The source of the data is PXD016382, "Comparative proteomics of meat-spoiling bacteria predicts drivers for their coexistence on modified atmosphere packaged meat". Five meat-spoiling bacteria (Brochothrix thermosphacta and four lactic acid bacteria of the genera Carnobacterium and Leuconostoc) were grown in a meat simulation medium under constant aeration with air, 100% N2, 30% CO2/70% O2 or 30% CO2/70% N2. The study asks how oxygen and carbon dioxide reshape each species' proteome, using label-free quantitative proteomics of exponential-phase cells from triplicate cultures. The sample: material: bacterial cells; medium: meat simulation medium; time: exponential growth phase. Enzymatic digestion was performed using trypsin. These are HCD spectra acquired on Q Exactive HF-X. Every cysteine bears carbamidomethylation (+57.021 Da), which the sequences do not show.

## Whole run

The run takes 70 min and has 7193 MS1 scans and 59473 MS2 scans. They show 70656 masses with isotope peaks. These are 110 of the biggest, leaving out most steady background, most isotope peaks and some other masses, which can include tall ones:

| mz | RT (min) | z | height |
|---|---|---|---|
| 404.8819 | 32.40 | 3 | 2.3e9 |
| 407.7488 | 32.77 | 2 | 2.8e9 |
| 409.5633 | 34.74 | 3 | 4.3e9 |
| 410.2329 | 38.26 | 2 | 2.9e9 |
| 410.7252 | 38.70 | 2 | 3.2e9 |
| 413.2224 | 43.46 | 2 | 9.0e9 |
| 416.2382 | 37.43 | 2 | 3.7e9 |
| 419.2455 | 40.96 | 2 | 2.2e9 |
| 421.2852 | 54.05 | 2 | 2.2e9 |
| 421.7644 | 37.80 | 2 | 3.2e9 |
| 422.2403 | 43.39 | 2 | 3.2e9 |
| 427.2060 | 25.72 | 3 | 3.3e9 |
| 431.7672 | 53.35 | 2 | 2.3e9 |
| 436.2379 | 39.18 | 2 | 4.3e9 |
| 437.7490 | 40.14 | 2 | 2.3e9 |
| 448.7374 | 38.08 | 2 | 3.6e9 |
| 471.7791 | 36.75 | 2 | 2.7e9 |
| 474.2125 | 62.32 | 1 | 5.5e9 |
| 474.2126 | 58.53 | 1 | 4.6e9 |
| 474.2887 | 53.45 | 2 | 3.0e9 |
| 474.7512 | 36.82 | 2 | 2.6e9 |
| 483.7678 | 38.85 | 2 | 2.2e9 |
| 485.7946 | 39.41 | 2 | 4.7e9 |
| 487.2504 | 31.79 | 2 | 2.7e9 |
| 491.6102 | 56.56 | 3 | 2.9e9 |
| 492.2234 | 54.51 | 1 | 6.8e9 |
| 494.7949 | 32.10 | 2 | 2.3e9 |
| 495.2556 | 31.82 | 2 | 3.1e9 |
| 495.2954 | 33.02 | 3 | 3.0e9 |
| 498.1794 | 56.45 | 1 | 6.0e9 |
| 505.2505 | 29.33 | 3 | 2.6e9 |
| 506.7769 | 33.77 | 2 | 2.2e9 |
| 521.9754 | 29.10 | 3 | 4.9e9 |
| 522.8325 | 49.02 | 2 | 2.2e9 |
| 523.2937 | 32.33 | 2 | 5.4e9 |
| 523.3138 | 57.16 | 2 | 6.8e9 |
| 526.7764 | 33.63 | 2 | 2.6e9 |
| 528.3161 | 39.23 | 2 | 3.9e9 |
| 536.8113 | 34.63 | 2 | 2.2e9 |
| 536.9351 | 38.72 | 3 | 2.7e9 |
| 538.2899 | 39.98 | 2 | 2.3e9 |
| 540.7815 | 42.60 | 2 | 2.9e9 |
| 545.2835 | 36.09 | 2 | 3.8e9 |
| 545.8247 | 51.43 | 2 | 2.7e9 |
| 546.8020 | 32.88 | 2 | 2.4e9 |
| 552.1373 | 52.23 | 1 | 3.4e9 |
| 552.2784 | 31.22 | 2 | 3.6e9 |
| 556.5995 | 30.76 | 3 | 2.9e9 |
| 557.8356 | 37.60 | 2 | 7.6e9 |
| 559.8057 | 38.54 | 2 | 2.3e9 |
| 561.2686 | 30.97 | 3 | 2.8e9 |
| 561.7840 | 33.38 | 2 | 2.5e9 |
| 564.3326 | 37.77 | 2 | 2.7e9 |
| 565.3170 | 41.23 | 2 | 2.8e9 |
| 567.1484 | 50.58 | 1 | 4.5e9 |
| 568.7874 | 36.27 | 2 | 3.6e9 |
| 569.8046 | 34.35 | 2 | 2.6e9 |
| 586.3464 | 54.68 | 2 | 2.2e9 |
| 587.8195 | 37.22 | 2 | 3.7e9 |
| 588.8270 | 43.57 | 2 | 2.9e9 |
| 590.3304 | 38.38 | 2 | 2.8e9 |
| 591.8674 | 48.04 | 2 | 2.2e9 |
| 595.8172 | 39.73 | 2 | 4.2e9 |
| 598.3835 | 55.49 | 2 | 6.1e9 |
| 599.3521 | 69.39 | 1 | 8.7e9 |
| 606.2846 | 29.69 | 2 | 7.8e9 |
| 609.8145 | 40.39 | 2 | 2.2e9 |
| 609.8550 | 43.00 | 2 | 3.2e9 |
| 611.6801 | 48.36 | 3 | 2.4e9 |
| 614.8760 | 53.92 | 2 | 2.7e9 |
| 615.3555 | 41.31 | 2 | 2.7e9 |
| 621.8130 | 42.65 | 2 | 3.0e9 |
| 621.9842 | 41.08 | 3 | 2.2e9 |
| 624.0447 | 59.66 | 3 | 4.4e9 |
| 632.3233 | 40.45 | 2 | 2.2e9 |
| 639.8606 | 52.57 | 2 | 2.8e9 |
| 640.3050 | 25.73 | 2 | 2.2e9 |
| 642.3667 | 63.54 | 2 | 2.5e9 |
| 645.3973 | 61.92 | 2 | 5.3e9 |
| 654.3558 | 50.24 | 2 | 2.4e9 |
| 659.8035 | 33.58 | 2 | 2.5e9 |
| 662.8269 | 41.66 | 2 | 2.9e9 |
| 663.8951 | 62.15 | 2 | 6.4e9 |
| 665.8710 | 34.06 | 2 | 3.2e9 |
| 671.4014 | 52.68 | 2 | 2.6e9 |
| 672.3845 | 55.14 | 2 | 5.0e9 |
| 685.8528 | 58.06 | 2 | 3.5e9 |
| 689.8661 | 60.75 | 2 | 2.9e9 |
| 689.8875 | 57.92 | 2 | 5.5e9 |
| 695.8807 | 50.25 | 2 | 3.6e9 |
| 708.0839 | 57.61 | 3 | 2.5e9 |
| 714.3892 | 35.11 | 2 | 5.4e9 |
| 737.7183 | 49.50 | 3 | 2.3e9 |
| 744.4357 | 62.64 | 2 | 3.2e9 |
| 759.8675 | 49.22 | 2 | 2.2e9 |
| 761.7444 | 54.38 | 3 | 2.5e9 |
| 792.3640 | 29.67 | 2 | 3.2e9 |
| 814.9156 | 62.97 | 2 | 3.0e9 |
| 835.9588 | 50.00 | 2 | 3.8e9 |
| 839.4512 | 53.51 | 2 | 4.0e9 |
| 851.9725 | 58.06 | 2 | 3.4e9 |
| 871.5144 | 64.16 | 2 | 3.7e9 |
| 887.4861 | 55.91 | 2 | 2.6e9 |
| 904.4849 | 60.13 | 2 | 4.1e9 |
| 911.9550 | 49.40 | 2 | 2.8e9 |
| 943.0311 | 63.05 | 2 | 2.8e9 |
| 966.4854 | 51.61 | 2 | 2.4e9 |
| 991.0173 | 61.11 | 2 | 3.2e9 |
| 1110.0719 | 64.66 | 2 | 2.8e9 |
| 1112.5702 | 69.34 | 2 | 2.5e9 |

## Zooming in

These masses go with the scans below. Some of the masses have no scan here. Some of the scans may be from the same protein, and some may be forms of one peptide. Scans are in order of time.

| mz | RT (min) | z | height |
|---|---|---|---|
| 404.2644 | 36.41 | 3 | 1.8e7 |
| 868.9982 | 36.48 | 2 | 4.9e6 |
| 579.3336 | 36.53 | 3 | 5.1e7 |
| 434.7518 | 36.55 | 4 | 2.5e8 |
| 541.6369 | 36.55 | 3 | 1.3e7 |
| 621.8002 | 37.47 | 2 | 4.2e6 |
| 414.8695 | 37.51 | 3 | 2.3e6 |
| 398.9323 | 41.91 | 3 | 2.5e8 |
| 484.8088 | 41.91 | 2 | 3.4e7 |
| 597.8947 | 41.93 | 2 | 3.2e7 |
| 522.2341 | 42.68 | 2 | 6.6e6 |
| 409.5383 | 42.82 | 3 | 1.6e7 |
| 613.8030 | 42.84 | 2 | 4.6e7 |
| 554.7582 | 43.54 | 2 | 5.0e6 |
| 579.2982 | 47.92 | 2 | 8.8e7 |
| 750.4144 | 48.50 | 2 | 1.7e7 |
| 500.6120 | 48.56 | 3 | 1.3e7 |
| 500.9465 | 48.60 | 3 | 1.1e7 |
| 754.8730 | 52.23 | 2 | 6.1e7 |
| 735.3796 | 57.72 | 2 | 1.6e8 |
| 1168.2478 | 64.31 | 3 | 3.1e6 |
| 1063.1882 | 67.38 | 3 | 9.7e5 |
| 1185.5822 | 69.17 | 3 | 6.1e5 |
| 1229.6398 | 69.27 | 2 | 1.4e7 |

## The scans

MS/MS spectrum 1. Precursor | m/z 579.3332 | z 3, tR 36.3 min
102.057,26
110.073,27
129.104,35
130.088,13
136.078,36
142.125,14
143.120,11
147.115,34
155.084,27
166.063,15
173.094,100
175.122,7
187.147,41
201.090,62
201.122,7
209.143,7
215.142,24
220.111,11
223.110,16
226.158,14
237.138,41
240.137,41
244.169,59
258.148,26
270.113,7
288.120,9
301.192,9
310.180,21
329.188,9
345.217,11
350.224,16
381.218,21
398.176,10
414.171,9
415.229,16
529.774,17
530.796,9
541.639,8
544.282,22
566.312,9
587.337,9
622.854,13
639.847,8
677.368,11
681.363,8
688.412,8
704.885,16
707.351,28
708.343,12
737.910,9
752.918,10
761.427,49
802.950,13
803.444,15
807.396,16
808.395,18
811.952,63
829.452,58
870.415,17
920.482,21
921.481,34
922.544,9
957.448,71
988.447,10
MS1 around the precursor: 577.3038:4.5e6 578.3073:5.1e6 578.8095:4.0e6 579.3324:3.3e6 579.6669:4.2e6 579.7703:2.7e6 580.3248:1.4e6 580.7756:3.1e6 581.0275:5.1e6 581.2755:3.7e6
Peak assignments: 147.115 (y1+ +K), 244.169 (y2+ +P), 345.217 (y3+ +T), 677.368 (y6+ +NAF), 704.885 (y12++), 761.427 (y13++ +I), 811.952 (y14++ +T), 541.639 (y14+++), 215.142 (b2+ +IT), 587.337 (b10++), 622.854 (b11++ +A), 129.104 (y1-H2O+), 130.088 (y1-NH3+), 226.158 (y2-H2O+), 752.918 (y13-NH3++), 802.950 (y14-H2O++), 803.444 (y14-NH3++), 737.910 (b13-H2O++), 187.147 (a2+), 329.188 (int TIN), 110.073 (H immonium)
Best match: ITINRPQVHNAFTPK
ID confidence: 99%
Alternatives: none

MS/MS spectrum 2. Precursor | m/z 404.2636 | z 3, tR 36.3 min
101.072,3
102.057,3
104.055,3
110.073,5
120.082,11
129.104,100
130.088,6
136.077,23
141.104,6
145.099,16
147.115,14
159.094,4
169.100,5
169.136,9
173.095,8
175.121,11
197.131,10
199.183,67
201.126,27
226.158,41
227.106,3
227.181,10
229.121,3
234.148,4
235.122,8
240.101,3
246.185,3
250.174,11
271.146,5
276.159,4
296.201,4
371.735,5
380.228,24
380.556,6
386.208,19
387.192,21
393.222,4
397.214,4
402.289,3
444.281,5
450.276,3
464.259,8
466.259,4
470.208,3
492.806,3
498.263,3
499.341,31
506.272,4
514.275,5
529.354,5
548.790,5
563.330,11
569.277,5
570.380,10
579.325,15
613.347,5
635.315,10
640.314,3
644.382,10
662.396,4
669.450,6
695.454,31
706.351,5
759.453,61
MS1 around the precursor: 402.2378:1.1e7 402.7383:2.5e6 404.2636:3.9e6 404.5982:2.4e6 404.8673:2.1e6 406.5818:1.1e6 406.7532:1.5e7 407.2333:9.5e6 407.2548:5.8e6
Peak assignments: 147.115 (y1+ +K), 246.185 (y2+ +V), 393.222 (y3+ +M(ox)), 464.259 (y4+ +A), 563.330 (y5+ +V), 662.396 (y6+ +V), 759.453 (y7+ +P), 380.228 (y7++), 444.281 (y8++ +K), 492.806 (y9++ +P), 227.181 (b2+ +II), 129.104 (y1-H2O+), 130.088 (y1-NH3+), 695.454 (y7-CH4SO+), 199.183 (a2+), 296.201 (int PVV), 514.275 (int PVVAM(ox)), 613.347 (int PVVAM(ox)V), 104.055 (M immonium)
Best match: IIPKPVVAM(ox)VK
ID confidence: 99%
Alternatives: none

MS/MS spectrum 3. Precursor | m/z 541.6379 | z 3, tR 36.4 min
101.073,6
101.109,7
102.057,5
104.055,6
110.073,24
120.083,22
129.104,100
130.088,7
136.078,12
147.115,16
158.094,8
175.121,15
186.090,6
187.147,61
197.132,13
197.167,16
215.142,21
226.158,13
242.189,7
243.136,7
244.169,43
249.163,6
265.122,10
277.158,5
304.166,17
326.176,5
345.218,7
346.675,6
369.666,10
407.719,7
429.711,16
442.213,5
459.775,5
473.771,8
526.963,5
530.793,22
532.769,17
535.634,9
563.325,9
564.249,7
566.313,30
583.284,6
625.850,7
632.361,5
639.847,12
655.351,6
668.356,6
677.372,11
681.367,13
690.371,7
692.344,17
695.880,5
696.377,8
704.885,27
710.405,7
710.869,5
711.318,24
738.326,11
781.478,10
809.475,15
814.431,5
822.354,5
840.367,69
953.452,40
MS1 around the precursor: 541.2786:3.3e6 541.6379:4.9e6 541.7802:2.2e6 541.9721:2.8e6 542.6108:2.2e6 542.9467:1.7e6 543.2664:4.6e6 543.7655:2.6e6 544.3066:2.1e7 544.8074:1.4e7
Against scan 1, the neutral mass is about 113.09 Da lighter. The two peak together, so the shorter may have broken off the longer in the ion source. Shared peaks include scan 1's y1+, y2+, y3+, y6+ and y12++. Shifted by that mass, divided by the ion's charge: scan 1's b10++ to 530.793 (b9++ here), b11++ to 566.313 (b10++ here).
Peak assignments: 147.115 (y1+ +K), 244.169 (y2+ +P), 345.218 (y3+ +T), 563.325 (y5+ +AF), 677.372 (y6+ +N), 814.431 (y7+ +H), 407.719 (y7++), 704.885 (y12++), 215.142 (b2+ +TI), 710.405 (b6+), 809.475 (b7+ +V), 473.771 (b8++ +H), 530.793 (b9++ +N), 566.313 (b10++ +A), 639.847 (b11++ +F), 690.371 (b12++ +T), 129.104 (y1-H2O+), 130.088 (y1-NH3+), 226.158 (y2-H2O+), 695.880 (y12-H2O++), 696.377 (y12-NH3++), 197.132 (b2-H2O+), 681.367 (b12-H2O++), 187.147 (a2+), 781.478 (a7+), 535.634 (precursor-H2O+++), 158.094 (int NA-CO), 186.090 (int NA), 101.073 (Q immonium), 101.109 (K immonium), 110.073 (H immonium), 120.083 (F immonium)
Best match: TINRPQVHNAFTPK
ID confidence: 99%
Alternatives: none

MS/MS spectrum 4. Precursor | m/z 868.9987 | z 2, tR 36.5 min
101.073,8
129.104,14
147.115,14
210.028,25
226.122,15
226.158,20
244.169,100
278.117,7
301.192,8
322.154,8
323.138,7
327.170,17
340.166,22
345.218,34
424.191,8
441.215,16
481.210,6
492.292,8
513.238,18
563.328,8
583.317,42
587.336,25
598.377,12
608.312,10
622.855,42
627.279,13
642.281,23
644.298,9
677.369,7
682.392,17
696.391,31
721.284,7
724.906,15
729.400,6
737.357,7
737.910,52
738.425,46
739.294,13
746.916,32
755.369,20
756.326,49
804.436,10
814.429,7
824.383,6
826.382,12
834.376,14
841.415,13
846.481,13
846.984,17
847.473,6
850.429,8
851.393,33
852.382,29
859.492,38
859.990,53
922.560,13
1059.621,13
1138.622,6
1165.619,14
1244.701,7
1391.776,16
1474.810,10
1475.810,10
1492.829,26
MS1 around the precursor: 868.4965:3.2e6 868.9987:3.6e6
Peak assignments: 147.115 (y1+ +K), 244.169 (y2+ +P), 345.218 (y3+ +T), 492.292 (y4+ +F), 563.328 (y5+ +A), 677.369 (y6+ +N), 814.429 (y7+ +H), 1138.622 (y10+ +PQV), 598.377 (b5+), 922.560 (b8+ +PQV), 1059.621 (b9+ +H), 587.336 (b10++ +N), 1244.701 (b11+ +A), 622.855 (b11++), 1391.776 (b12+ +F), 696.391 (b12++), 1492.829 (b13+ +T), 746.916 (b13++), 129.104 (y1-H2O+), 226.158 (y2-H2O+), 1474.810 (b13-H2O+), 737.910 (b13-H2O++), 859.492 (precursor-H2O++), 859.990 (precursor-NH3++), 226.122 (int PQ), 101.073 (Q immonium), 1475.810 (b13-H2O+ 13C)
Best match: ITINRPQVHNAFTPK selected as M+1
ID confidence: 99%
Alternatives: none

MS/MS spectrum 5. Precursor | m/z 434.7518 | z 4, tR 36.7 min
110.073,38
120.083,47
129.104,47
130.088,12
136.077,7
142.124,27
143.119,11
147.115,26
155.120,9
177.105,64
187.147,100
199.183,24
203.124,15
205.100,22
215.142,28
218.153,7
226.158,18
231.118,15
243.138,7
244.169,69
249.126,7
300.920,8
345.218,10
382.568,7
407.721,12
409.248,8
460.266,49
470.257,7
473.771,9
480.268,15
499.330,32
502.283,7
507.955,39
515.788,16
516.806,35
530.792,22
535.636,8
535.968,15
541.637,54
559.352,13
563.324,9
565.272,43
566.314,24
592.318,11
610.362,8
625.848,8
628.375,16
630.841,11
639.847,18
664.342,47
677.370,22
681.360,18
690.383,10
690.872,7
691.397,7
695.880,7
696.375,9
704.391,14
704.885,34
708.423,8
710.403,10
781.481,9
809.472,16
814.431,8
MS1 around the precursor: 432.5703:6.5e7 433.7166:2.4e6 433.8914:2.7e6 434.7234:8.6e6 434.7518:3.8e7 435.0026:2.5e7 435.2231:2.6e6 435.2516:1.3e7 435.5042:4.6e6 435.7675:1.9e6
The same neutral mass as scan 1, in a different charge state and at about the same time. Recurring here: scan 1's b2+, y1+, y2+, y3+, y6+, y12++ and y14+++.
Peak assignments: 147.115 (y1+ +K), 244.169 (y2+ +P), 345.218 (y3+ +T), 563.324 (y5+ +AF), 677.370 (y6+ +N), 814.431 (y7+ +H), 407.721 (y7++), 704.885 (y12++), 470.257 (y12+++), 507.955 (y13+++ +I), 541.637 (y14+++ +T), 215.142 (b2+ +IT), 129.104 (y1-H2O+), 130.088 (y1-NH3+), 226.158 (y2-H2O+), 695.880 (y12-H2O++), 696.375 (y12-NH3++), 187.147 (a2+), 110.073 (H immonium), 120.083 (F immonium)
Best match: ITINRPQVHNAFTPK
ID confidence: 99%
Alternatives: none

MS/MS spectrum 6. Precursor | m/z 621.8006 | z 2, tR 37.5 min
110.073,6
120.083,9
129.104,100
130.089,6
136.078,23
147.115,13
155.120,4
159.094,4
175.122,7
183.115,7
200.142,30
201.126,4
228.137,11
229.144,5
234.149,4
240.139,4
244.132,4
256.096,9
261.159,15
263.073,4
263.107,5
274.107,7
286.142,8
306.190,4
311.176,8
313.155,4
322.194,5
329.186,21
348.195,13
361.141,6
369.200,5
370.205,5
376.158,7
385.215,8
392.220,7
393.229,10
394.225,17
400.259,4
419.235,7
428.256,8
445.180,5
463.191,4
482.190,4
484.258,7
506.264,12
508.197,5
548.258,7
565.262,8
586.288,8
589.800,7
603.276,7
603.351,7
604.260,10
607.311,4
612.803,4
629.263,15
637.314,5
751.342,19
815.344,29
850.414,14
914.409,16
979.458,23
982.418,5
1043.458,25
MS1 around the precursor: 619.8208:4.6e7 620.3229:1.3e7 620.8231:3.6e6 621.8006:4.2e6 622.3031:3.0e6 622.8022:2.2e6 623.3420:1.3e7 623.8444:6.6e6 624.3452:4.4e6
Peak assignments: 175.122 (y1+ +R), 482.190 (y3+ +M(ox)C), 629.263 (y4+ +F), 815.344 (y5+ +W), 914.409 (y6+ +V), 1043.458 (y7+ +E), 200.142 (b2+ +AK), 329.186 (b3+ +E), 428.256 (b4+ +V), 565.262 (y4-CH4SO+), 751.342 (y5-CH4SO+), 850.414 (y6-CH4SO+), 979.458 (y7-CH4SO+), 183.115 (b2-NH3+), 311.176 (b3-H2O+), 400.259 (a4+), 589.800 (precursor-CH4SO++), 120.083 (F immonium), 159.094 (W immonium)
Best match: AKEVWFM(ox)CR
ID confidence: 99%
Alternatives: none

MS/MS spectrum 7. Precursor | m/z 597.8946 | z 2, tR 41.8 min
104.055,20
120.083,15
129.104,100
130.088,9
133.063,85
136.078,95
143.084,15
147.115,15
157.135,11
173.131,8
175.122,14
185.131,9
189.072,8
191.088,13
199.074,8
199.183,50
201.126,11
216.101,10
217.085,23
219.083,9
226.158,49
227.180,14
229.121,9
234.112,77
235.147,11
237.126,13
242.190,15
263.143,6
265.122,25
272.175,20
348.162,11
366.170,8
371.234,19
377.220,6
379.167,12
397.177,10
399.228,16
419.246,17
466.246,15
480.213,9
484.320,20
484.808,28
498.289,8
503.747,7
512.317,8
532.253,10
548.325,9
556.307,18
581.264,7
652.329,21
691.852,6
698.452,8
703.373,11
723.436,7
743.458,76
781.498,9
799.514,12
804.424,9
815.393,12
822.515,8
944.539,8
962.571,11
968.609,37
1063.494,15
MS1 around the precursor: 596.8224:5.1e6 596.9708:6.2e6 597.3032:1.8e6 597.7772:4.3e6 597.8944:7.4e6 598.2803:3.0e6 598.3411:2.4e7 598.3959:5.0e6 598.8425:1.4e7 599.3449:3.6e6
Compared with scan 2, the neutral mass is about 15.99 Da lighter. Shared peaks include that scan's b2+ and y1+. Moved by the same mass, divided by the ion's charge: that scan's y7+ to 743.458, y9++ to 484.808.
Peak assignments: 147.115 (y1+ +K), 743.458 (y7+), 968.609 (y9+ +PK), 484.808 (y9++), 227.180 (b2+ +II), 129.104 (y1-H2O+), 130.088 (y1-NH3+), 199.183 (a2+), 104.055 (M immonium)
Best match: IIPKPVVAMVK
ID confidence: 90%
Alternatives: none
Likely also present: LKEILTTYTN, 2+, precursor 598.34. Ions: 133.063 (y1+), 234.112 (y2+), 242.190 (b2+), 371.234 (b3+), 397.177 (y3+), 484.320 (b4+), 698.452 (b6+), 962.571 (b8+)

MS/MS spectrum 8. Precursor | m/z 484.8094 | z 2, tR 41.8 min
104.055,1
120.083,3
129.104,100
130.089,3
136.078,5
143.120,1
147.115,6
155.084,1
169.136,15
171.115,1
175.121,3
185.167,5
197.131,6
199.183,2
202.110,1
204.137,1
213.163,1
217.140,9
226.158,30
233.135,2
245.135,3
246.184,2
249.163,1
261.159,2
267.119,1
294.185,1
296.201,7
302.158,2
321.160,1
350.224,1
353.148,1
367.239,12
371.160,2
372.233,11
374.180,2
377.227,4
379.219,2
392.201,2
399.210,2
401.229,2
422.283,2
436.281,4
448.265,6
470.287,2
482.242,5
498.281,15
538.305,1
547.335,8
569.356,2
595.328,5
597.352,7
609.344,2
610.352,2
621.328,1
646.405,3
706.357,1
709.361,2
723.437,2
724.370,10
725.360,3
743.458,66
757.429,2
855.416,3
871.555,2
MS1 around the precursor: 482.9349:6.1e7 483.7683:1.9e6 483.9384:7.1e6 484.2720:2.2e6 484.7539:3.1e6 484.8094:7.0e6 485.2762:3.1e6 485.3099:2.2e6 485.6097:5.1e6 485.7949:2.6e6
Peak assignments: 147.115 (y1+ +K), 246.184 (y2+ +V), 377.227 (y3+ +M), 448.265 (y4+ +A), 547.335 (y5+ +V), 646.405 (y6+ +V), 743.458 (y7+ +P), 372.233 (y7++), 871.555 (y8+ +K), 436.281 (y8++), 226.158 (b2+ +PK), 422.283 (b4+ +PV), 723.437 (b7+ +VAM), 129.104 (y1-H2O+), 130.089 (y1-NH3+), 296.201 (int PVV), 302.158 (int VAM), 367.239 (int PVVA), 401.229 (int VVAM), 498.281 (int PVVAM), 597.352 (int PVVAMV), 104.055 (M immonium)
Best match: PKPVVAMVK
ID confidence: 99%
Alternatives: none

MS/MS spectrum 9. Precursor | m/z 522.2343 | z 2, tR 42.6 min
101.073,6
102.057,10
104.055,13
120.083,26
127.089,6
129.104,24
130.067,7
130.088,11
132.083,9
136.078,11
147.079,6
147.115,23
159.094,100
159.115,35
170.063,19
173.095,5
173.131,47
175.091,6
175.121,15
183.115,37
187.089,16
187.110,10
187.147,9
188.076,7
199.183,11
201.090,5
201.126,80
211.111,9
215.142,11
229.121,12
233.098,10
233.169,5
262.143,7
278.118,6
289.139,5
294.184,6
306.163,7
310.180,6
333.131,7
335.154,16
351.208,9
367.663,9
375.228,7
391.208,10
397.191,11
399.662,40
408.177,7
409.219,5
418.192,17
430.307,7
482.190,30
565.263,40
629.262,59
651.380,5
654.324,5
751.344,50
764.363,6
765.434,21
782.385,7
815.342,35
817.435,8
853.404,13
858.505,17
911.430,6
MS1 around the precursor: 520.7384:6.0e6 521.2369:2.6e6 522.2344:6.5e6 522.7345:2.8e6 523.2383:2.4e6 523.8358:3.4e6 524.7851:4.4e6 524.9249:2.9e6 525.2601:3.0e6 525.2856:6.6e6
Relative to scan 6, the neutral mass is about 199.13 Da lighter. Recurring here: that scan's y1+, y3+, y4+ and y5+. Moved by the same mass: that scan's b4+ to 229.121 (b2+ here).
Peak assignments: 175.121 (y1+ +R), 335.154 (y2+ +C), 482.190 (y3+ +M(ox)), 629.262 (y4+ +F), 815.342 (y5+ +W), 408.177 (y5++), 229.121 (b2+ +EV), 418.192 (y3-CH4SO+), 565.263 (y4-CH4SO+), 751.344 (y5-CH4SO+), 399.662 (y5-NH3++), 211.111 (b2-H2O+), 397.191 (b3-H2O+), 102.057 (a1+), 201.126 (a2+), 104.055 (M immonium), 120.083 (F immonium), 159.094 (W immonium)
Best match: EVWFM(ox)CR
ID confidence: 99%
Alternatives: none

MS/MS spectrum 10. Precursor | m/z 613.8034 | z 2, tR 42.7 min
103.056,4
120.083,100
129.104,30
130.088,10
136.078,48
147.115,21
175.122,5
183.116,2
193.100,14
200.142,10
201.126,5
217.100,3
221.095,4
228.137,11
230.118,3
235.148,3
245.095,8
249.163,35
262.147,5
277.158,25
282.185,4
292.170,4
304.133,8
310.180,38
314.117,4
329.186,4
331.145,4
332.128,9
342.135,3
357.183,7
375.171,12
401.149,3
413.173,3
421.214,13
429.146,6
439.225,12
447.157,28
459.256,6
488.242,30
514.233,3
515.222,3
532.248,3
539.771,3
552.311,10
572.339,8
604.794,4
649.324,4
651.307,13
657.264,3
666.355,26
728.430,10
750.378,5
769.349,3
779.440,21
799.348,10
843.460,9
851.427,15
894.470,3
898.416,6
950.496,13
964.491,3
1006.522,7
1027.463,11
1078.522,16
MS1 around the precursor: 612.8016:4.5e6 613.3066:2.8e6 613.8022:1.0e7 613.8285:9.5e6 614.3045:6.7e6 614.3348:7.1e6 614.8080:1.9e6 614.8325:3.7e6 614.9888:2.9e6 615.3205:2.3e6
Relative to scan 6, the neutral mass is about 15.99 Da lighter. The peaks in common include that scan's b2+, b3+ and y1+. Shifted by that mass: scan 6's y5+ to 799.348, y6+ to 898.416, y7+ to 1027.463.
Peak assignments: 175.122 (y1+ +R), 799.348 (y5+), 898.416 (y6+ +V), 1027.463 (y7+ +E), 514.233 (y7++), 200.142 (b2+ +AK), 329.186 (b3+ +E), 183.116 (b2-NH3+), 604.794 (precursor-H2O++), 120.083 (F immonium)
Best match: AKEVWFMCR
ID confidence: 95%
Alternatives: none
Likely also present: LYVTVYPEDK, 2+, precursor 613.83. Ions: 147.115 (y1+), 277.158 (b2+), 488.242 (y4+), 651.307 (y5+), 750.378 (y6+), 851.427 (y7+), 950.496 (y8+)

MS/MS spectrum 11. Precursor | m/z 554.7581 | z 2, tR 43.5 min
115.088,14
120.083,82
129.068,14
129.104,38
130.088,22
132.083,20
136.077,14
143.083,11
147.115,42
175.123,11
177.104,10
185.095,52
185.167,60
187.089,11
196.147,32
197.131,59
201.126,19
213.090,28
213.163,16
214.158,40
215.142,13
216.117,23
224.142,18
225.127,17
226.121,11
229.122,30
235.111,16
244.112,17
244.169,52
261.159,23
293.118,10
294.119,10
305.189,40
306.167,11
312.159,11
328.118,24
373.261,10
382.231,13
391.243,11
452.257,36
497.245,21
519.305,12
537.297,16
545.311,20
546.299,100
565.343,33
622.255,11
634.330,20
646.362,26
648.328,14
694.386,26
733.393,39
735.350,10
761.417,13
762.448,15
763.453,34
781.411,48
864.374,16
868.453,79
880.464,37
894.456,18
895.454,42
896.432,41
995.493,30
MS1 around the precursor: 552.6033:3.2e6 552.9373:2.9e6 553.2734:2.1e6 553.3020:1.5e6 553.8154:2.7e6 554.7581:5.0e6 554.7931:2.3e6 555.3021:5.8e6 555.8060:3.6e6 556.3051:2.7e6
Peak assignments: 147.115 (y1+ +K), 244.169 (y2+ +P), 391.243 (y3+ +F), 519.305 (y4+ +Q), 634.330 (y5+ +D), 896.432 (y7+ +DF), 497.245 (y8++ +P), 213.090 (b2+ +DP), 328.118 (b3+ +D), 129.104 (y1-H2O+), 130.088 (y1-NH3+), 185.095 (a2+), 120.083 (F immonium)
Best match: DPDFDQFPK
ID confidence: 99%
Alternatives: none
Likely also present: IDFSTGDVVR, 2+, precursor 554.79. Ions: 175.123 (y1+), 229.122 (b2+), 373.261 (y3+), 545.311 (y5+), 646.362 (y6+), 733.393 (y7+), 880.464 (y8+), 995.493 (y9+)

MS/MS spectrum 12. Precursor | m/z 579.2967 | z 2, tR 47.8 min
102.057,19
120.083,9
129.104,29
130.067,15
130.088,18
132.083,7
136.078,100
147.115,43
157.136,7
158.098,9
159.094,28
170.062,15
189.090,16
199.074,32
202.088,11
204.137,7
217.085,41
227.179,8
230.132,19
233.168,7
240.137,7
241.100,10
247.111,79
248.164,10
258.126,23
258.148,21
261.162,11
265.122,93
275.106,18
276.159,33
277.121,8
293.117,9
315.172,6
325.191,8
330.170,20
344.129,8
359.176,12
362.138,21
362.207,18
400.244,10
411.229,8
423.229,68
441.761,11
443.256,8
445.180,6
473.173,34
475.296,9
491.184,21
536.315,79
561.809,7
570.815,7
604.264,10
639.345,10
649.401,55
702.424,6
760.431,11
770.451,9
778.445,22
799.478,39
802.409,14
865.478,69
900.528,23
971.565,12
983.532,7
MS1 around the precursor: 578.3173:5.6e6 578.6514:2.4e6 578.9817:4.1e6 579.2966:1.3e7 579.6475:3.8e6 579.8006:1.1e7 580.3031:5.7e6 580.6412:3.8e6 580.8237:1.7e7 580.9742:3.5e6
Peak assignments: 147.115 (y1+ +K), 276.159 (y2+ +E), 423.229 (y3+ +F), 536.315 (y4+ +L), 649.401 (y5+ +I), 778.445 (y6+ +E), 865.478 (y7+ +S), 293.117 (b2+ +EY), 129.104 (y1-H2O+), 130.088 (y1-NH3+), 258.148 (y2-H2O+), 760.431 (y6-H2O+), 275.106 (b2-H2O+), 362.138 (b3-H2O+), 491.184 (b4-H2O+), 604.264 (b5-H2O+), 102.057 (a1+), 265.122 (a2+), 189.090 (int SE-CO), 199.074 (int SE-H2O), 217.085 (int SE), 227.179 (int IL), 233.168 (int LF-CO), 261.162 (int LF), 277.121 (int FE), 330.170 (int SEI), 443.256 (int SEIL), 120.083 (F immonium), 136.078 (Y immonium)
Best match: EYSEILFEK
ID confidence: 99%
Alternatives: none
Likely also present: KLEITNAYYDIYTK, 3+, precursor 578.98. Ions: 248.164 (y2+), 411.229 (y3+), 639.345 (y5+), 770.451 (b7+), 802.409 (y6+)

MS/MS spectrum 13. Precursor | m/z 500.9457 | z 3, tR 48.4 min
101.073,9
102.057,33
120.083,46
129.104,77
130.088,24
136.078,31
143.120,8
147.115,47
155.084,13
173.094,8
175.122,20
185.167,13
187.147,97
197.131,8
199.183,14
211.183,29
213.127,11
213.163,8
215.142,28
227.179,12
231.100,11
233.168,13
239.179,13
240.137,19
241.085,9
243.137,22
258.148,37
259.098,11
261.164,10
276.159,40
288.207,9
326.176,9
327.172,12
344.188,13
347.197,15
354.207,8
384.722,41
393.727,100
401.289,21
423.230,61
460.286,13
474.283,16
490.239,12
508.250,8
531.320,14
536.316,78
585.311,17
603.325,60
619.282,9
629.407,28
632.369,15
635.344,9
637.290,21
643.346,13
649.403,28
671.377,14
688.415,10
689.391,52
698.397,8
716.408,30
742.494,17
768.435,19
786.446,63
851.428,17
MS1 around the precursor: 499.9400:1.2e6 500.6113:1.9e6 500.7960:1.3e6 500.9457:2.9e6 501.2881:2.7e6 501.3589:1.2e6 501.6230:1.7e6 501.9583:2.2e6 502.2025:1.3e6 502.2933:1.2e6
Peak assignments: 147.115 (y1+ +K), 276.159 (y2+ +E), 423.230 (y3+ +F), 536.316 (y4+ +L), 649.403 (y5+ +I), 643.346 (y10++), 215.142 (b2+ +TI), 635.344 (b5+ +KEY), 851.428 (b7+ +SE), 129.104 (y1-H2O+), 130.088 (y1-NH3+), 258.148 (y2-H2O+), 632.369 (y5-NH3+), 197.131 (b2-H2O+), 187.147 (a2+), 508.250 (int KEYS), 102.057 (E immonium), 120.083 (F immonium), 136.078 (Y immonium)
Best match: TIKEYSEILFEK selected as M+1
ID confidence: 99%
Alternatives: none

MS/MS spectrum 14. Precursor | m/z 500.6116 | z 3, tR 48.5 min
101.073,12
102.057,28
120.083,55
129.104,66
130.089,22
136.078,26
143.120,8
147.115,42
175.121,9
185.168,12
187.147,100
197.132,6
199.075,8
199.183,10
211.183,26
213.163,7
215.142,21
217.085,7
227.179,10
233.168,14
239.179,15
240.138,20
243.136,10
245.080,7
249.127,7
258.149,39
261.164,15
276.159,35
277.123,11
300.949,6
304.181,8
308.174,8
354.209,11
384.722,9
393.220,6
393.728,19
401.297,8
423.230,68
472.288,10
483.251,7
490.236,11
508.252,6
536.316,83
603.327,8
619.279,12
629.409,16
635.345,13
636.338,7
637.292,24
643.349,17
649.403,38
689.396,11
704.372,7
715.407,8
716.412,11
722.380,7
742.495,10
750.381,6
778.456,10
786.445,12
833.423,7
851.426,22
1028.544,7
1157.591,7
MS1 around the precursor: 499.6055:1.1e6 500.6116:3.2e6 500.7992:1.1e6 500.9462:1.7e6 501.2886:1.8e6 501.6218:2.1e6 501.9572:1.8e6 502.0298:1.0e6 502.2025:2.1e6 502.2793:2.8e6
Compared with scan 12, the neutral mass is about 342.23 Da heavier. The peaks in common include scan 12's y1+, y2+, y3+, y4+ and y5+. Shifted by that mass: that scan's b2+ to 635.345 (b5+ here).
Peak assignments: 147.115 (y1+ +K), 276.159 (y2+ +E), 423.230 (y3+ +F), 536.316 (y4+ +L), 649.403 (y5+ +I), 1028.544 (y8+ +YSE), 1157.591 (y9+ +E), 643.349 (y10++ +K), 215.142 (b2+ +TI), 472.288 (b4+ +KE), 635.345 (b5+ +Y), 722.380 (b6+ +S), 851.426 (b7+ +E), 129.104 (y1-H2O+), 130.089 (y1-NH3+), 258.149 (y2-H2O+), 197.132 (b2-H2O+), 704.372 (b6-H2O+), 833.423 (b7-H2O+), 187.147 (a2+), 199.075 (int SE-H2O), 199.183 (int IL-CO), 217.085 (int SE), 227.179 (int IL), 233.168 (int LF-CO), 243.136 (int EI), 249.127 (int FE-CO), 261.164 (int LF), 277.123 (int FE), 102.057 (E immonium), 120.083 (F immonium), 136.078 (Y immonium)
Best match: TIKEYSEILFEK
ID confidence: 99%
Alternatives: none
Likely also present: KMTIELPGTALAEK, 3+, precursor 501.29. Ions: 603.327 (b5+), 689.396 (y7+), 716.412 (b6+), 786.445 (y8+)

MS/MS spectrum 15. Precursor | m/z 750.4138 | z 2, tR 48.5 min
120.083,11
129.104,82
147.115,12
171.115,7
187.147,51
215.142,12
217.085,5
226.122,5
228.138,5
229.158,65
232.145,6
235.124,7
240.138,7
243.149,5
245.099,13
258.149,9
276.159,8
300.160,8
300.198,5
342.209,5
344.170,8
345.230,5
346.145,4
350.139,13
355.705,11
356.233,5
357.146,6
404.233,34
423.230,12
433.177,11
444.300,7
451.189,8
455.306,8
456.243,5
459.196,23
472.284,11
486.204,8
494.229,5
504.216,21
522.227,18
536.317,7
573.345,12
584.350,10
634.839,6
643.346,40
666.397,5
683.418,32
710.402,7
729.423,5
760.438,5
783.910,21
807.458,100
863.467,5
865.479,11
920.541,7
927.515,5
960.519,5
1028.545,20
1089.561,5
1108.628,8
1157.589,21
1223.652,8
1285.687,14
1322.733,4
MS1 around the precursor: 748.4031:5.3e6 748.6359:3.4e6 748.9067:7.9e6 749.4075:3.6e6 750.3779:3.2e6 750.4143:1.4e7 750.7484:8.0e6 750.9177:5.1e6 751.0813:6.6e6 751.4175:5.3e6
The same neutral mass as scan 14, at another charge and at about the same time. Recurring here: that scan's b4+, y1+, y2+, y3+, y4+, y8+, y9+ and y10++.
Peak assignments: 147.115 (y1+ +K), 276.159 (y2+ +E), 423.230 (y3+ +F), 536.317 (y4+ +L), 865.479 (y7+ +SEI), 1028.545 (y8+ +Y), 1157.589 (y9+ +E), 1285.687 (y10+ +K), 643.346 (y10++), 215.142 (b2+ +TI), 472.284 (b4+ +KE), 129.104 (y1-H2O+), 258.149 (y2-H2O+), 760.438 (y6-H2O+), 634.839 (y10-NH3++), 187.147 (a2+), 120.083 (F immonium)
Best match: TIKEYSEILFEK
ID confidence: 99%
Alternatives: none
Likely also present: KNLVEVPM(ox)VDSTIPHEVIGR, 3+, precursor 750.41. Ions: 232.145 (y2+), 243.149 (b2+), 345.230 (y3+), 356.233 (b3+), 444.300 (y4+), 455.306 (b4+), 573.345 (y5+), 584.350 (b5+), 683.418 (b6+), 710.402 (y6+), 807.458 (y7+), 920.541 (y8+), 927.515 (b8+), 1108.628 (y10+), 1223.652 (y11+), 1322.733 (y12+)

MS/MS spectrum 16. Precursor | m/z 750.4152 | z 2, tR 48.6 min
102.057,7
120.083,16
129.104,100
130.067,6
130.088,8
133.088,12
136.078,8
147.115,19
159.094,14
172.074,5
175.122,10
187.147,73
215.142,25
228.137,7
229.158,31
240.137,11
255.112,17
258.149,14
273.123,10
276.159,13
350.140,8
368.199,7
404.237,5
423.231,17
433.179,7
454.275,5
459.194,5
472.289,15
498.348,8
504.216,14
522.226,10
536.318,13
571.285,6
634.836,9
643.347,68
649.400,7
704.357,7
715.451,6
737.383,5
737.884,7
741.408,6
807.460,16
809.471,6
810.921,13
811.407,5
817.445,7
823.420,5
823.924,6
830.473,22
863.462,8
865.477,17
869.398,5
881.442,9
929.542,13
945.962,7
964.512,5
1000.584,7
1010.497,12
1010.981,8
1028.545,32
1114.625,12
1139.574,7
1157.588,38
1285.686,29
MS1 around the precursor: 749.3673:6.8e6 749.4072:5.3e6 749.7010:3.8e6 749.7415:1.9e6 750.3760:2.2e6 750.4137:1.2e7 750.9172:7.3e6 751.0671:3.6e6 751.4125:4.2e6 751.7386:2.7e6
Same precursor as scan 15 and at about the same time. The peaks in common include scan 15's y2+, y3+, y4+, y7+, y8+, y9+, y10+ and y10++.
Peak assignments: 147.115 (y1+ +K), 276.159 (y2+ +E), 423.231 (y3+ +F), 536.318 (y4+ +L), 649.400 (y5+ +I), 865.477 (y7+ +SE), 1028.545 (y8+ +Y), 1157.588 (y9+ +E), 1285.686 (y10+ +K), 643.347 (y10++), 215.142 (b2+ +TI), 964.512 (b8+), 129.104 (y1-H2O+), 130.088 (y1-NH3+), 258.149 (y2-H2O+), 1139.574 (y9-H2O+), 634.836 (y10-NH3++), 454.275 (b4-H2O+), 187.147 (a2+), 741.408 (precursor-H2O++), 102.057 (E immonium), 120.083 (F immonium), 136.078 (Y immonium)
Best match: TIKEYSEILFEK
ID confidence: 99%
Alternatives: none

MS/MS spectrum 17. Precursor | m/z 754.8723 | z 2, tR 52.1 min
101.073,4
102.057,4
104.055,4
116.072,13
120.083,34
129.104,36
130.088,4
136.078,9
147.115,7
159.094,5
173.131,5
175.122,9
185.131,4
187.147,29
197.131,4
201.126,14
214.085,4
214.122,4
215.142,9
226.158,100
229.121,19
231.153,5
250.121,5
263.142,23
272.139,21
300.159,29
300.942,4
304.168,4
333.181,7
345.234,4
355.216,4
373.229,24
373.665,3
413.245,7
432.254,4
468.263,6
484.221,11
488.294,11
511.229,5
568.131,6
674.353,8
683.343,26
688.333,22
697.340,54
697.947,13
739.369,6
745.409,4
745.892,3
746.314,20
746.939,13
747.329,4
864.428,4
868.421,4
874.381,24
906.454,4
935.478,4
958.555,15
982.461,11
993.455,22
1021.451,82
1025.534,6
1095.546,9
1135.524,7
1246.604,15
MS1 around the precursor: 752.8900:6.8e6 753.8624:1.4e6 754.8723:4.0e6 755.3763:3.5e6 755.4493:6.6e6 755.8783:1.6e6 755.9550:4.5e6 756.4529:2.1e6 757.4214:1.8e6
Peak assignments: 116.072 (y1+ +P), 263.142 (y2+ +F), 488.294 (y4+ +PK), 272.139 (b2+ +RD), 484.221 (b4+ +PD), 746.314 (b6+ +FD), 373.665 (b6++), 874.381 (b7+ +Q), 1021.451 (b8+ +F), 511.229 (b8++), 1246.604 (b10+ +PK), 697.340 (b11++ +F), 373.229 (y3-H2O+), 688.333 (b11-H2O++), 993.455 (a8+), 101.073 (Q immonium), 120.083 (F immonium)
Best match: RDPDFDQFPKFP
ID confidence: 99%
Alternatives: none
Likely also present: DLALLNEGGYSVEK, 2+, precursor 754.40. Ions: 147.115 (y1+), 229.121 (b2+), 300.159 (b3+), 413.245 (b4+), 739.369 (y7+), 868.421 (y8+), 982.461 (y9+), 1095.546 (y10+)

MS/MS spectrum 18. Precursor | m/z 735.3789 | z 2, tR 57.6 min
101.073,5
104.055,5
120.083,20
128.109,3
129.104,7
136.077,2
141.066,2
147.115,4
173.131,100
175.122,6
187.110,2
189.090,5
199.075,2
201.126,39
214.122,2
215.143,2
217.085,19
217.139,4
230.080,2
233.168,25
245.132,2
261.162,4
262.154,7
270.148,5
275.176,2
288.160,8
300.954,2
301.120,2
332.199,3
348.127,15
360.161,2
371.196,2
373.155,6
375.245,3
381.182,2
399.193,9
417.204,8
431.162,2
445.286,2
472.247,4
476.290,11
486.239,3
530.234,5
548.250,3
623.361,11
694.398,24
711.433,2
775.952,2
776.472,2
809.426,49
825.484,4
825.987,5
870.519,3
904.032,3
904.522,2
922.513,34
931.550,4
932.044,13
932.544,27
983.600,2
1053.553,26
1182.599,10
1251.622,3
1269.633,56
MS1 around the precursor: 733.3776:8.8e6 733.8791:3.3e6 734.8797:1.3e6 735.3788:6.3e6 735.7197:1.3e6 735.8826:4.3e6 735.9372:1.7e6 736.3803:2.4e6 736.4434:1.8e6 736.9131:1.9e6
Peak assignments: 175.122 (y1+ +R), 262.154 (y2+ +S), 375.245 (y3+ +I), 476.290 (y4+ +T), 623.361 (y5+ +F), 694.398 (y6+ +A), 809.426 (y7+ +D), 922.513 (y8+ +I), 1053.553 (y9+ +M), 1182.599 (y10+ +E), 1269.633 (y11+ +S), 201.126 (b2+ +TV), 288.160 (b3+ +S), 417.204 (b4+ +E), 548.250 (b5+ +M), 1251.622 (y11-H2O+), 270.148 (b3-H2O+), 399.193 (b4-H2O+), 530.234 (b5-H2O+), 173.131 (a2+), 187.110 (int VS), 189.090 (int SE-CO), 199.075 (int SE-H2O), 215.143 (int TI), 217.085 (int SE), 348.127 (int SEM), 360.161 (int MID), 104.055 (M immonium), 120.083 (F immonium)
Best match: TVSEMIDAFTISR
ID confidence: 65%
Alternatives: TVSEMIDAFTLSR (30%)
These differ only by I and L, which have the same mass.

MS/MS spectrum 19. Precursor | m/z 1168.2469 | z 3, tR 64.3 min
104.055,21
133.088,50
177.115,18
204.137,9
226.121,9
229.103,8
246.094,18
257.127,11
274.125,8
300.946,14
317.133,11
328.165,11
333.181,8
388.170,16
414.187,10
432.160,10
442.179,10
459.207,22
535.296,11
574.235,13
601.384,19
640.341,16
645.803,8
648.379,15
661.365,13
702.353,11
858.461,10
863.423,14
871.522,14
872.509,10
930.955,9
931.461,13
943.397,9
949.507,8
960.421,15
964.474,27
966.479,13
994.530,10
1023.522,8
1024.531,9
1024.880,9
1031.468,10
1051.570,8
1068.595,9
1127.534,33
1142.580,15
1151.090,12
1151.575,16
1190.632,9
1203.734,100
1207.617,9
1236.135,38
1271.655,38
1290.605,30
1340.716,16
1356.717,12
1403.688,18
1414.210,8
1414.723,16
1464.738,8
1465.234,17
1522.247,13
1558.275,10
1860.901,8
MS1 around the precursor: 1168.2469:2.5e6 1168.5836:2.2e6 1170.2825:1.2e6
Peak assignments: 204.137 (y2+ +GK), 333.181 (y3+ +E), 661.365 (y6+ +EAK), 863.423 (y8+ +SD), 964.474 (y9+ +T), 1127.534 (y10+ +Y), 1290.605 (y11+ +Y), 645.803 (y11++), 1403.688 (y12+ +L), 702.353 (y12++), 1860.901 (y17+), 930.955 (y17++), 966.479 (y18++ +A), 1151.090 (y21++ +QQL), 1207.617 (y22++ +I), 1236.135 (y23++ +G), 1271.655 (y24++ +A), 1356.717 (y26++ +GL), 1414.210 (y27++ +D), 1464.738 (y28++ +T), 1522.247 (y29++ +D), 274.125 (b3+ +AAM), 388.170 (b4+ +N), 459.207 (b5+ +A), 574.235 (b6+ +D), 960.421 (b10+), 1031.468 (b11+ +A), 1142.580 (y21-NH3++), 442.179 (b5-NH3+), 943.397 (b10-NH3+), 246.094 (int MN), 257.127 (int QQ), 317.133 (int AMN), 432.160 (int MNAD), 104.055 (M immonium), 931.461 (y17++ 13C), 1414.723 (y27++ 13C), 1465.234 (y28++ 13C)
Best match: AAMNADTDGLAGIQQLAGDATLLYYTSDEAKEGK selected as M+1
ID confidence: 99%
Alternatives: none

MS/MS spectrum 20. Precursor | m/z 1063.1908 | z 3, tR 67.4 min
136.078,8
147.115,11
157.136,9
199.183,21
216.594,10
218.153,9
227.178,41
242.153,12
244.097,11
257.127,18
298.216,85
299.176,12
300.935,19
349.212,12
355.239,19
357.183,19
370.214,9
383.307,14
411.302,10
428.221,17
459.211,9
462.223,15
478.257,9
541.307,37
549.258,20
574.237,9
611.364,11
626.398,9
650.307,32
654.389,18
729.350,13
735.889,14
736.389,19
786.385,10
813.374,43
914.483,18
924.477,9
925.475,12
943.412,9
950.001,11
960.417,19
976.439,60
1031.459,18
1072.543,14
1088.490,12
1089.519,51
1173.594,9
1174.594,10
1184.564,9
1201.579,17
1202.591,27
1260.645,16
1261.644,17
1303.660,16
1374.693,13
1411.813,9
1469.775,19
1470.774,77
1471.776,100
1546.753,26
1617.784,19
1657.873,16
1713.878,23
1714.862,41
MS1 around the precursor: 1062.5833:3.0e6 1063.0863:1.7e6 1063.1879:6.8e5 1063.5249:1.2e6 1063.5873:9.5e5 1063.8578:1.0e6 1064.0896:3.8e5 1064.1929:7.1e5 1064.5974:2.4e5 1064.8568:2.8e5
Peak assignments: 147.115 (y1+ +K), 218.153 (y2+ +A), 462.223 (y4+ +DE), 549.258 (y5+ +S), 650.307 (y6+ +T), 813.374 (y7+ +Y), 976.439 (y8+ +Y), 1089.519 (y9+ +L), 1303.660 (y11+ +TL), 1374.693 (y12+ +A), 1546.753 (y14+ +GD), 1617.784 (y15+ +A), 459.211 (b5+), 574.237 (b6+ +D), 960.417 (b10+), 1031.459 (b11+ +A), 1088.490 (b12+ +G), 1201.579 (b13+ +I), 242.153 (int GLA), 244.097 (int AGD), 299.176 (int GIQ), 355.239 (int LAGI), 357.183 (int DGLA), 370.214 (int IQQ), 136.078 (Y immonium)
Best match: AAMNADTDGLAGIQQLAGDATLLYYTSDEAK
ID confidence: 99%
Alternatives: none
Likely also present: LIAIGGEPLSTFGEFLETTK, 2+, precursor 1062.08. Ions: 227.178 (b2+), 298.216 (b3+), 349.212 (y3+), 411.302 (b4+), 478.257 (y4+), 654.389 (b7+), 924.477 (y8+), 1469.775 (y13+)

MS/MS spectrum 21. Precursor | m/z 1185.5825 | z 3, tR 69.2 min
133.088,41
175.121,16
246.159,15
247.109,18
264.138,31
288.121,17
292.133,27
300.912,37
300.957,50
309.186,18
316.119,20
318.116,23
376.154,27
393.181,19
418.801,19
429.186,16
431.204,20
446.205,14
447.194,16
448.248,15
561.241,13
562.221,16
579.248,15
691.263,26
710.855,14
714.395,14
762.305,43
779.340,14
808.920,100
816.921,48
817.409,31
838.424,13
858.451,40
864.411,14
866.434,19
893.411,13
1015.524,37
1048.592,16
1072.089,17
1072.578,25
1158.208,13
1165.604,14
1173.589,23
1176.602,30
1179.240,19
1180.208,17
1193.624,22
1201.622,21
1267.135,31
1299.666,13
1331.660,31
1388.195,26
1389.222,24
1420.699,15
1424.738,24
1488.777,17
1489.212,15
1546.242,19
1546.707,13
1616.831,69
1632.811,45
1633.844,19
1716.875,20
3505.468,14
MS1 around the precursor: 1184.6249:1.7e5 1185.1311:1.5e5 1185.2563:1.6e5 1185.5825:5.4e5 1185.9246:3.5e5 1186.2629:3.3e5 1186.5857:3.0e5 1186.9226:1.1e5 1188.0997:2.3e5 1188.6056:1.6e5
Peak assignments: 175.121 (y1+ +R), 246.159 (y2+ +A), 864.411 (y7+), 1420.699 (y12+), 710.855 (y12++), 1616.831 (y14+ +PV), 808.920 (y14++), 858.451 (y15++ +V), 1015.524 (y18++ +NTV), 1072.089 (y19++ +I), 1193.624 (y21++ +GW), 1267.135 (y22++ +M(ox)), 1331.660 (y23++ +E), 1388.195 (y24++ +L), 292.133 (b2+ +QY), 393.181 (b3+ +T), 579.248 (b5+ +AD), 779.340 (b7+ +EA), 1299.666 (y23-CH4SO++), 376.154 (b3-NH3+), 446.205 (b4-H2O+), 447.194 (b4-NH3+), 561.241 (b5-H2O+), 562.221 (b5-NH3+), 691.263 (b6-NH3+), 762.305 (b7-NH3+), 264.138 (a2+), 1179.240 (precursor-H2O+++), 288.121 (int TAD), 316.119 (int ADE)
Best match: QYTADEALEM(ox)GWINTVVPVAEVEKETMAWAR selected as M+1
ID confidence: 65%
Alternatives: QYTADEALEMGW(ox)INTVVPVAEVEKETMAWAR selected as M+1 (20%)
Same sequence; the site is what is uncertain.

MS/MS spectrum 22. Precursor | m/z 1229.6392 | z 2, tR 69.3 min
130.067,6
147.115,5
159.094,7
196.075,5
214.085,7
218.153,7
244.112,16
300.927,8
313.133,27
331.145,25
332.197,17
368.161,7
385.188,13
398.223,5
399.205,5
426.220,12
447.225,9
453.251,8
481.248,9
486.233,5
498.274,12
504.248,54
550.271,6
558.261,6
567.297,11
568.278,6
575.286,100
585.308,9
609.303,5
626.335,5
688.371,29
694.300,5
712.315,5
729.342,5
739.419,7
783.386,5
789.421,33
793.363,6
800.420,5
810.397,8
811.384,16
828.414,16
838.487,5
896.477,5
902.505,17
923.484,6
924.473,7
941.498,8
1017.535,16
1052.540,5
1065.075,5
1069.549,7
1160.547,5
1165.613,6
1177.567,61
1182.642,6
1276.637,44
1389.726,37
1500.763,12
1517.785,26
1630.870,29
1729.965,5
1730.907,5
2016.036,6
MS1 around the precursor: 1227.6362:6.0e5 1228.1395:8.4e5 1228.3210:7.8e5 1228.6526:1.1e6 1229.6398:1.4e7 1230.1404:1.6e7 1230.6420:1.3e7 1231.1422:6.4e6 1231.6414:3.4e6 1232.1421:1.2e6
Peak assignments: 147.115 (y1+ +K), 218.153 (y2+ +A), 332.197 (y3+ +N), 447.225 (y4+ +D), 504.248 (y5+ +G), 575.286 (y6+ +A), 688.371 (y7+ +I), 789.421 (y8+ +T), 902.505 (y9+ +L), 1017.535 (y10+ +D), 1177.567 (y11+ +C), 1276.637 (y12+ +V), 1389.726 (y13+ +L), 1517.785 (y14+ +Q), 1630.870 (y15+ +L), 244.112 (b2+ +GW), 331.145 (b3+ +S), 729.342 (b8+), 828.414 (b9+ +V), 941.498 (b10+ +L), 1069.549 (b11+ +Q), 1182.642 (b12+ +L), 486.233 (y5-H2O+), 558.261 (y6-NH3+), 1160.547 (y11-NH3+), 1500.763 (y14-NH3+), 313.133 (b3-H2O+), 426.220 (b4-H2O+), 712.315 (b8-NH3+), 810.397 (b9-H2O+), 811.384 (b9-NH3+), 923.484 (b10-H2O+), 924.473 (b10-NH3+), 1165.613 (b12-NH3+), 800.420 (a9+), 159.094 (W immonium)
Best match: GWSIGGGNVLQLVCDLTIAGDNAK
ID confidence: 99%
Alternatives: none

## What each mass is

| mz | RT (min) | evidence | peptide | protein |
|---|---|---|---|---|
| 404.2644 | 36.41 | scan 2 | IIPKPVVAM(ox)VK | menB |
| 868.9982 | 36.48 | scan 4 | ITINRPQVHNAFTPK selected as M+1 | menB |
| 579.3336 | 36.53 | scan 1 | ITINRPQVHNAFTPK | menB |
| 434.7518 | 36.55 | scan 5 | ITINRPQVHNAFTPK | menB |
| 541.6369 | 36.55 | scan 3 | TINRPQVHNAFTPK | menB |
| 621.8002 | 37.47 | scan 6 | AKEVWFM(ox)CR | menB |
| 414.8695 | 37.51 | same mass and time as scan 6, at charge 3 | AKEVWFM(ox)CR | menB |
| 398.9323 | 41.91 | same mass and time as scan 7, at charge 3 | IIPKPVVAMVK | menB |
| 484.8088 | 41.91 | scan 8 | PKPVVAMVK | menB |
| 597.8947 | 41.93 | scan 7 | IIPKPVVAMVK | menB |
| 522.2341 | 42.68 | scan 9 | EVWFM(ox)CR | menB |
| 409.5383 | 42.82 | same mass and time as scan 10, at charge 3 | AKEVWFMCR | menB |
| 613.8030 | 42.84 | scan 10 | AKEVWFMCR | menB |
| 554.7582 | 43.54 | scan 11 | DPDFDQFPK | menB |
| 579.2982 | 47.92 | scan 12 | EYSEILFEK | menB |
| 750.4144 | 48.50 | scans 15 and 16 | TIKEYSEILFEK | menB |
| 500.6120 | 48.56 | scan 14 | TIKEYSEILFEK | menB |
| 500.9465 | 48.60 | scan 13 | TIKEYSEILFEK selected as M+1 | menB |
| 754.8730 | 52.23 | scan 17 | RDPDFDQFPKFP | menB |
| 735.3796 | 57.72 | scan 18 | TVSEMIDAFTISR (I or L uncertain) | menB |
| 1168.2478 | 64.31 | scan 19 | AAMNADTDGLAGIQQLAGDATLLYYTSDEAKEGK selected as M+1 | menB |
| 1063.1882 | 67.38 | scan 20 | AAMNADTDGLAGIQQLAGDATLLYYTSDEAK | menB |
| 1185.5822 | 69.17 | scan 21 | QYTADEALEM(ox)GWINTVVPVAEVEKETMAWAR selected as M+1 (site uncertain) | menB |
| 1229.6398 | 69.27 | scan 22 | GWSIGGGNVLQLVCDLTIAGDNAK | menB |

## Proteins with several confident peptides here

- Scans 1, 2, 3, 4, 5, 6, 7, 8, 9, 10, 11, 12, 13, 14, 15, 16, 17, 18, 19, 20, 21 and 22: 15 peptides of 1,4-dihydroxy-2-naphthoyl-CoA synthase (menB, A0A2R8A3L4). These scans cover residues 7-18, 25-52, 104-138, 167-206, 221-254 and 261-272 of its 272 residues.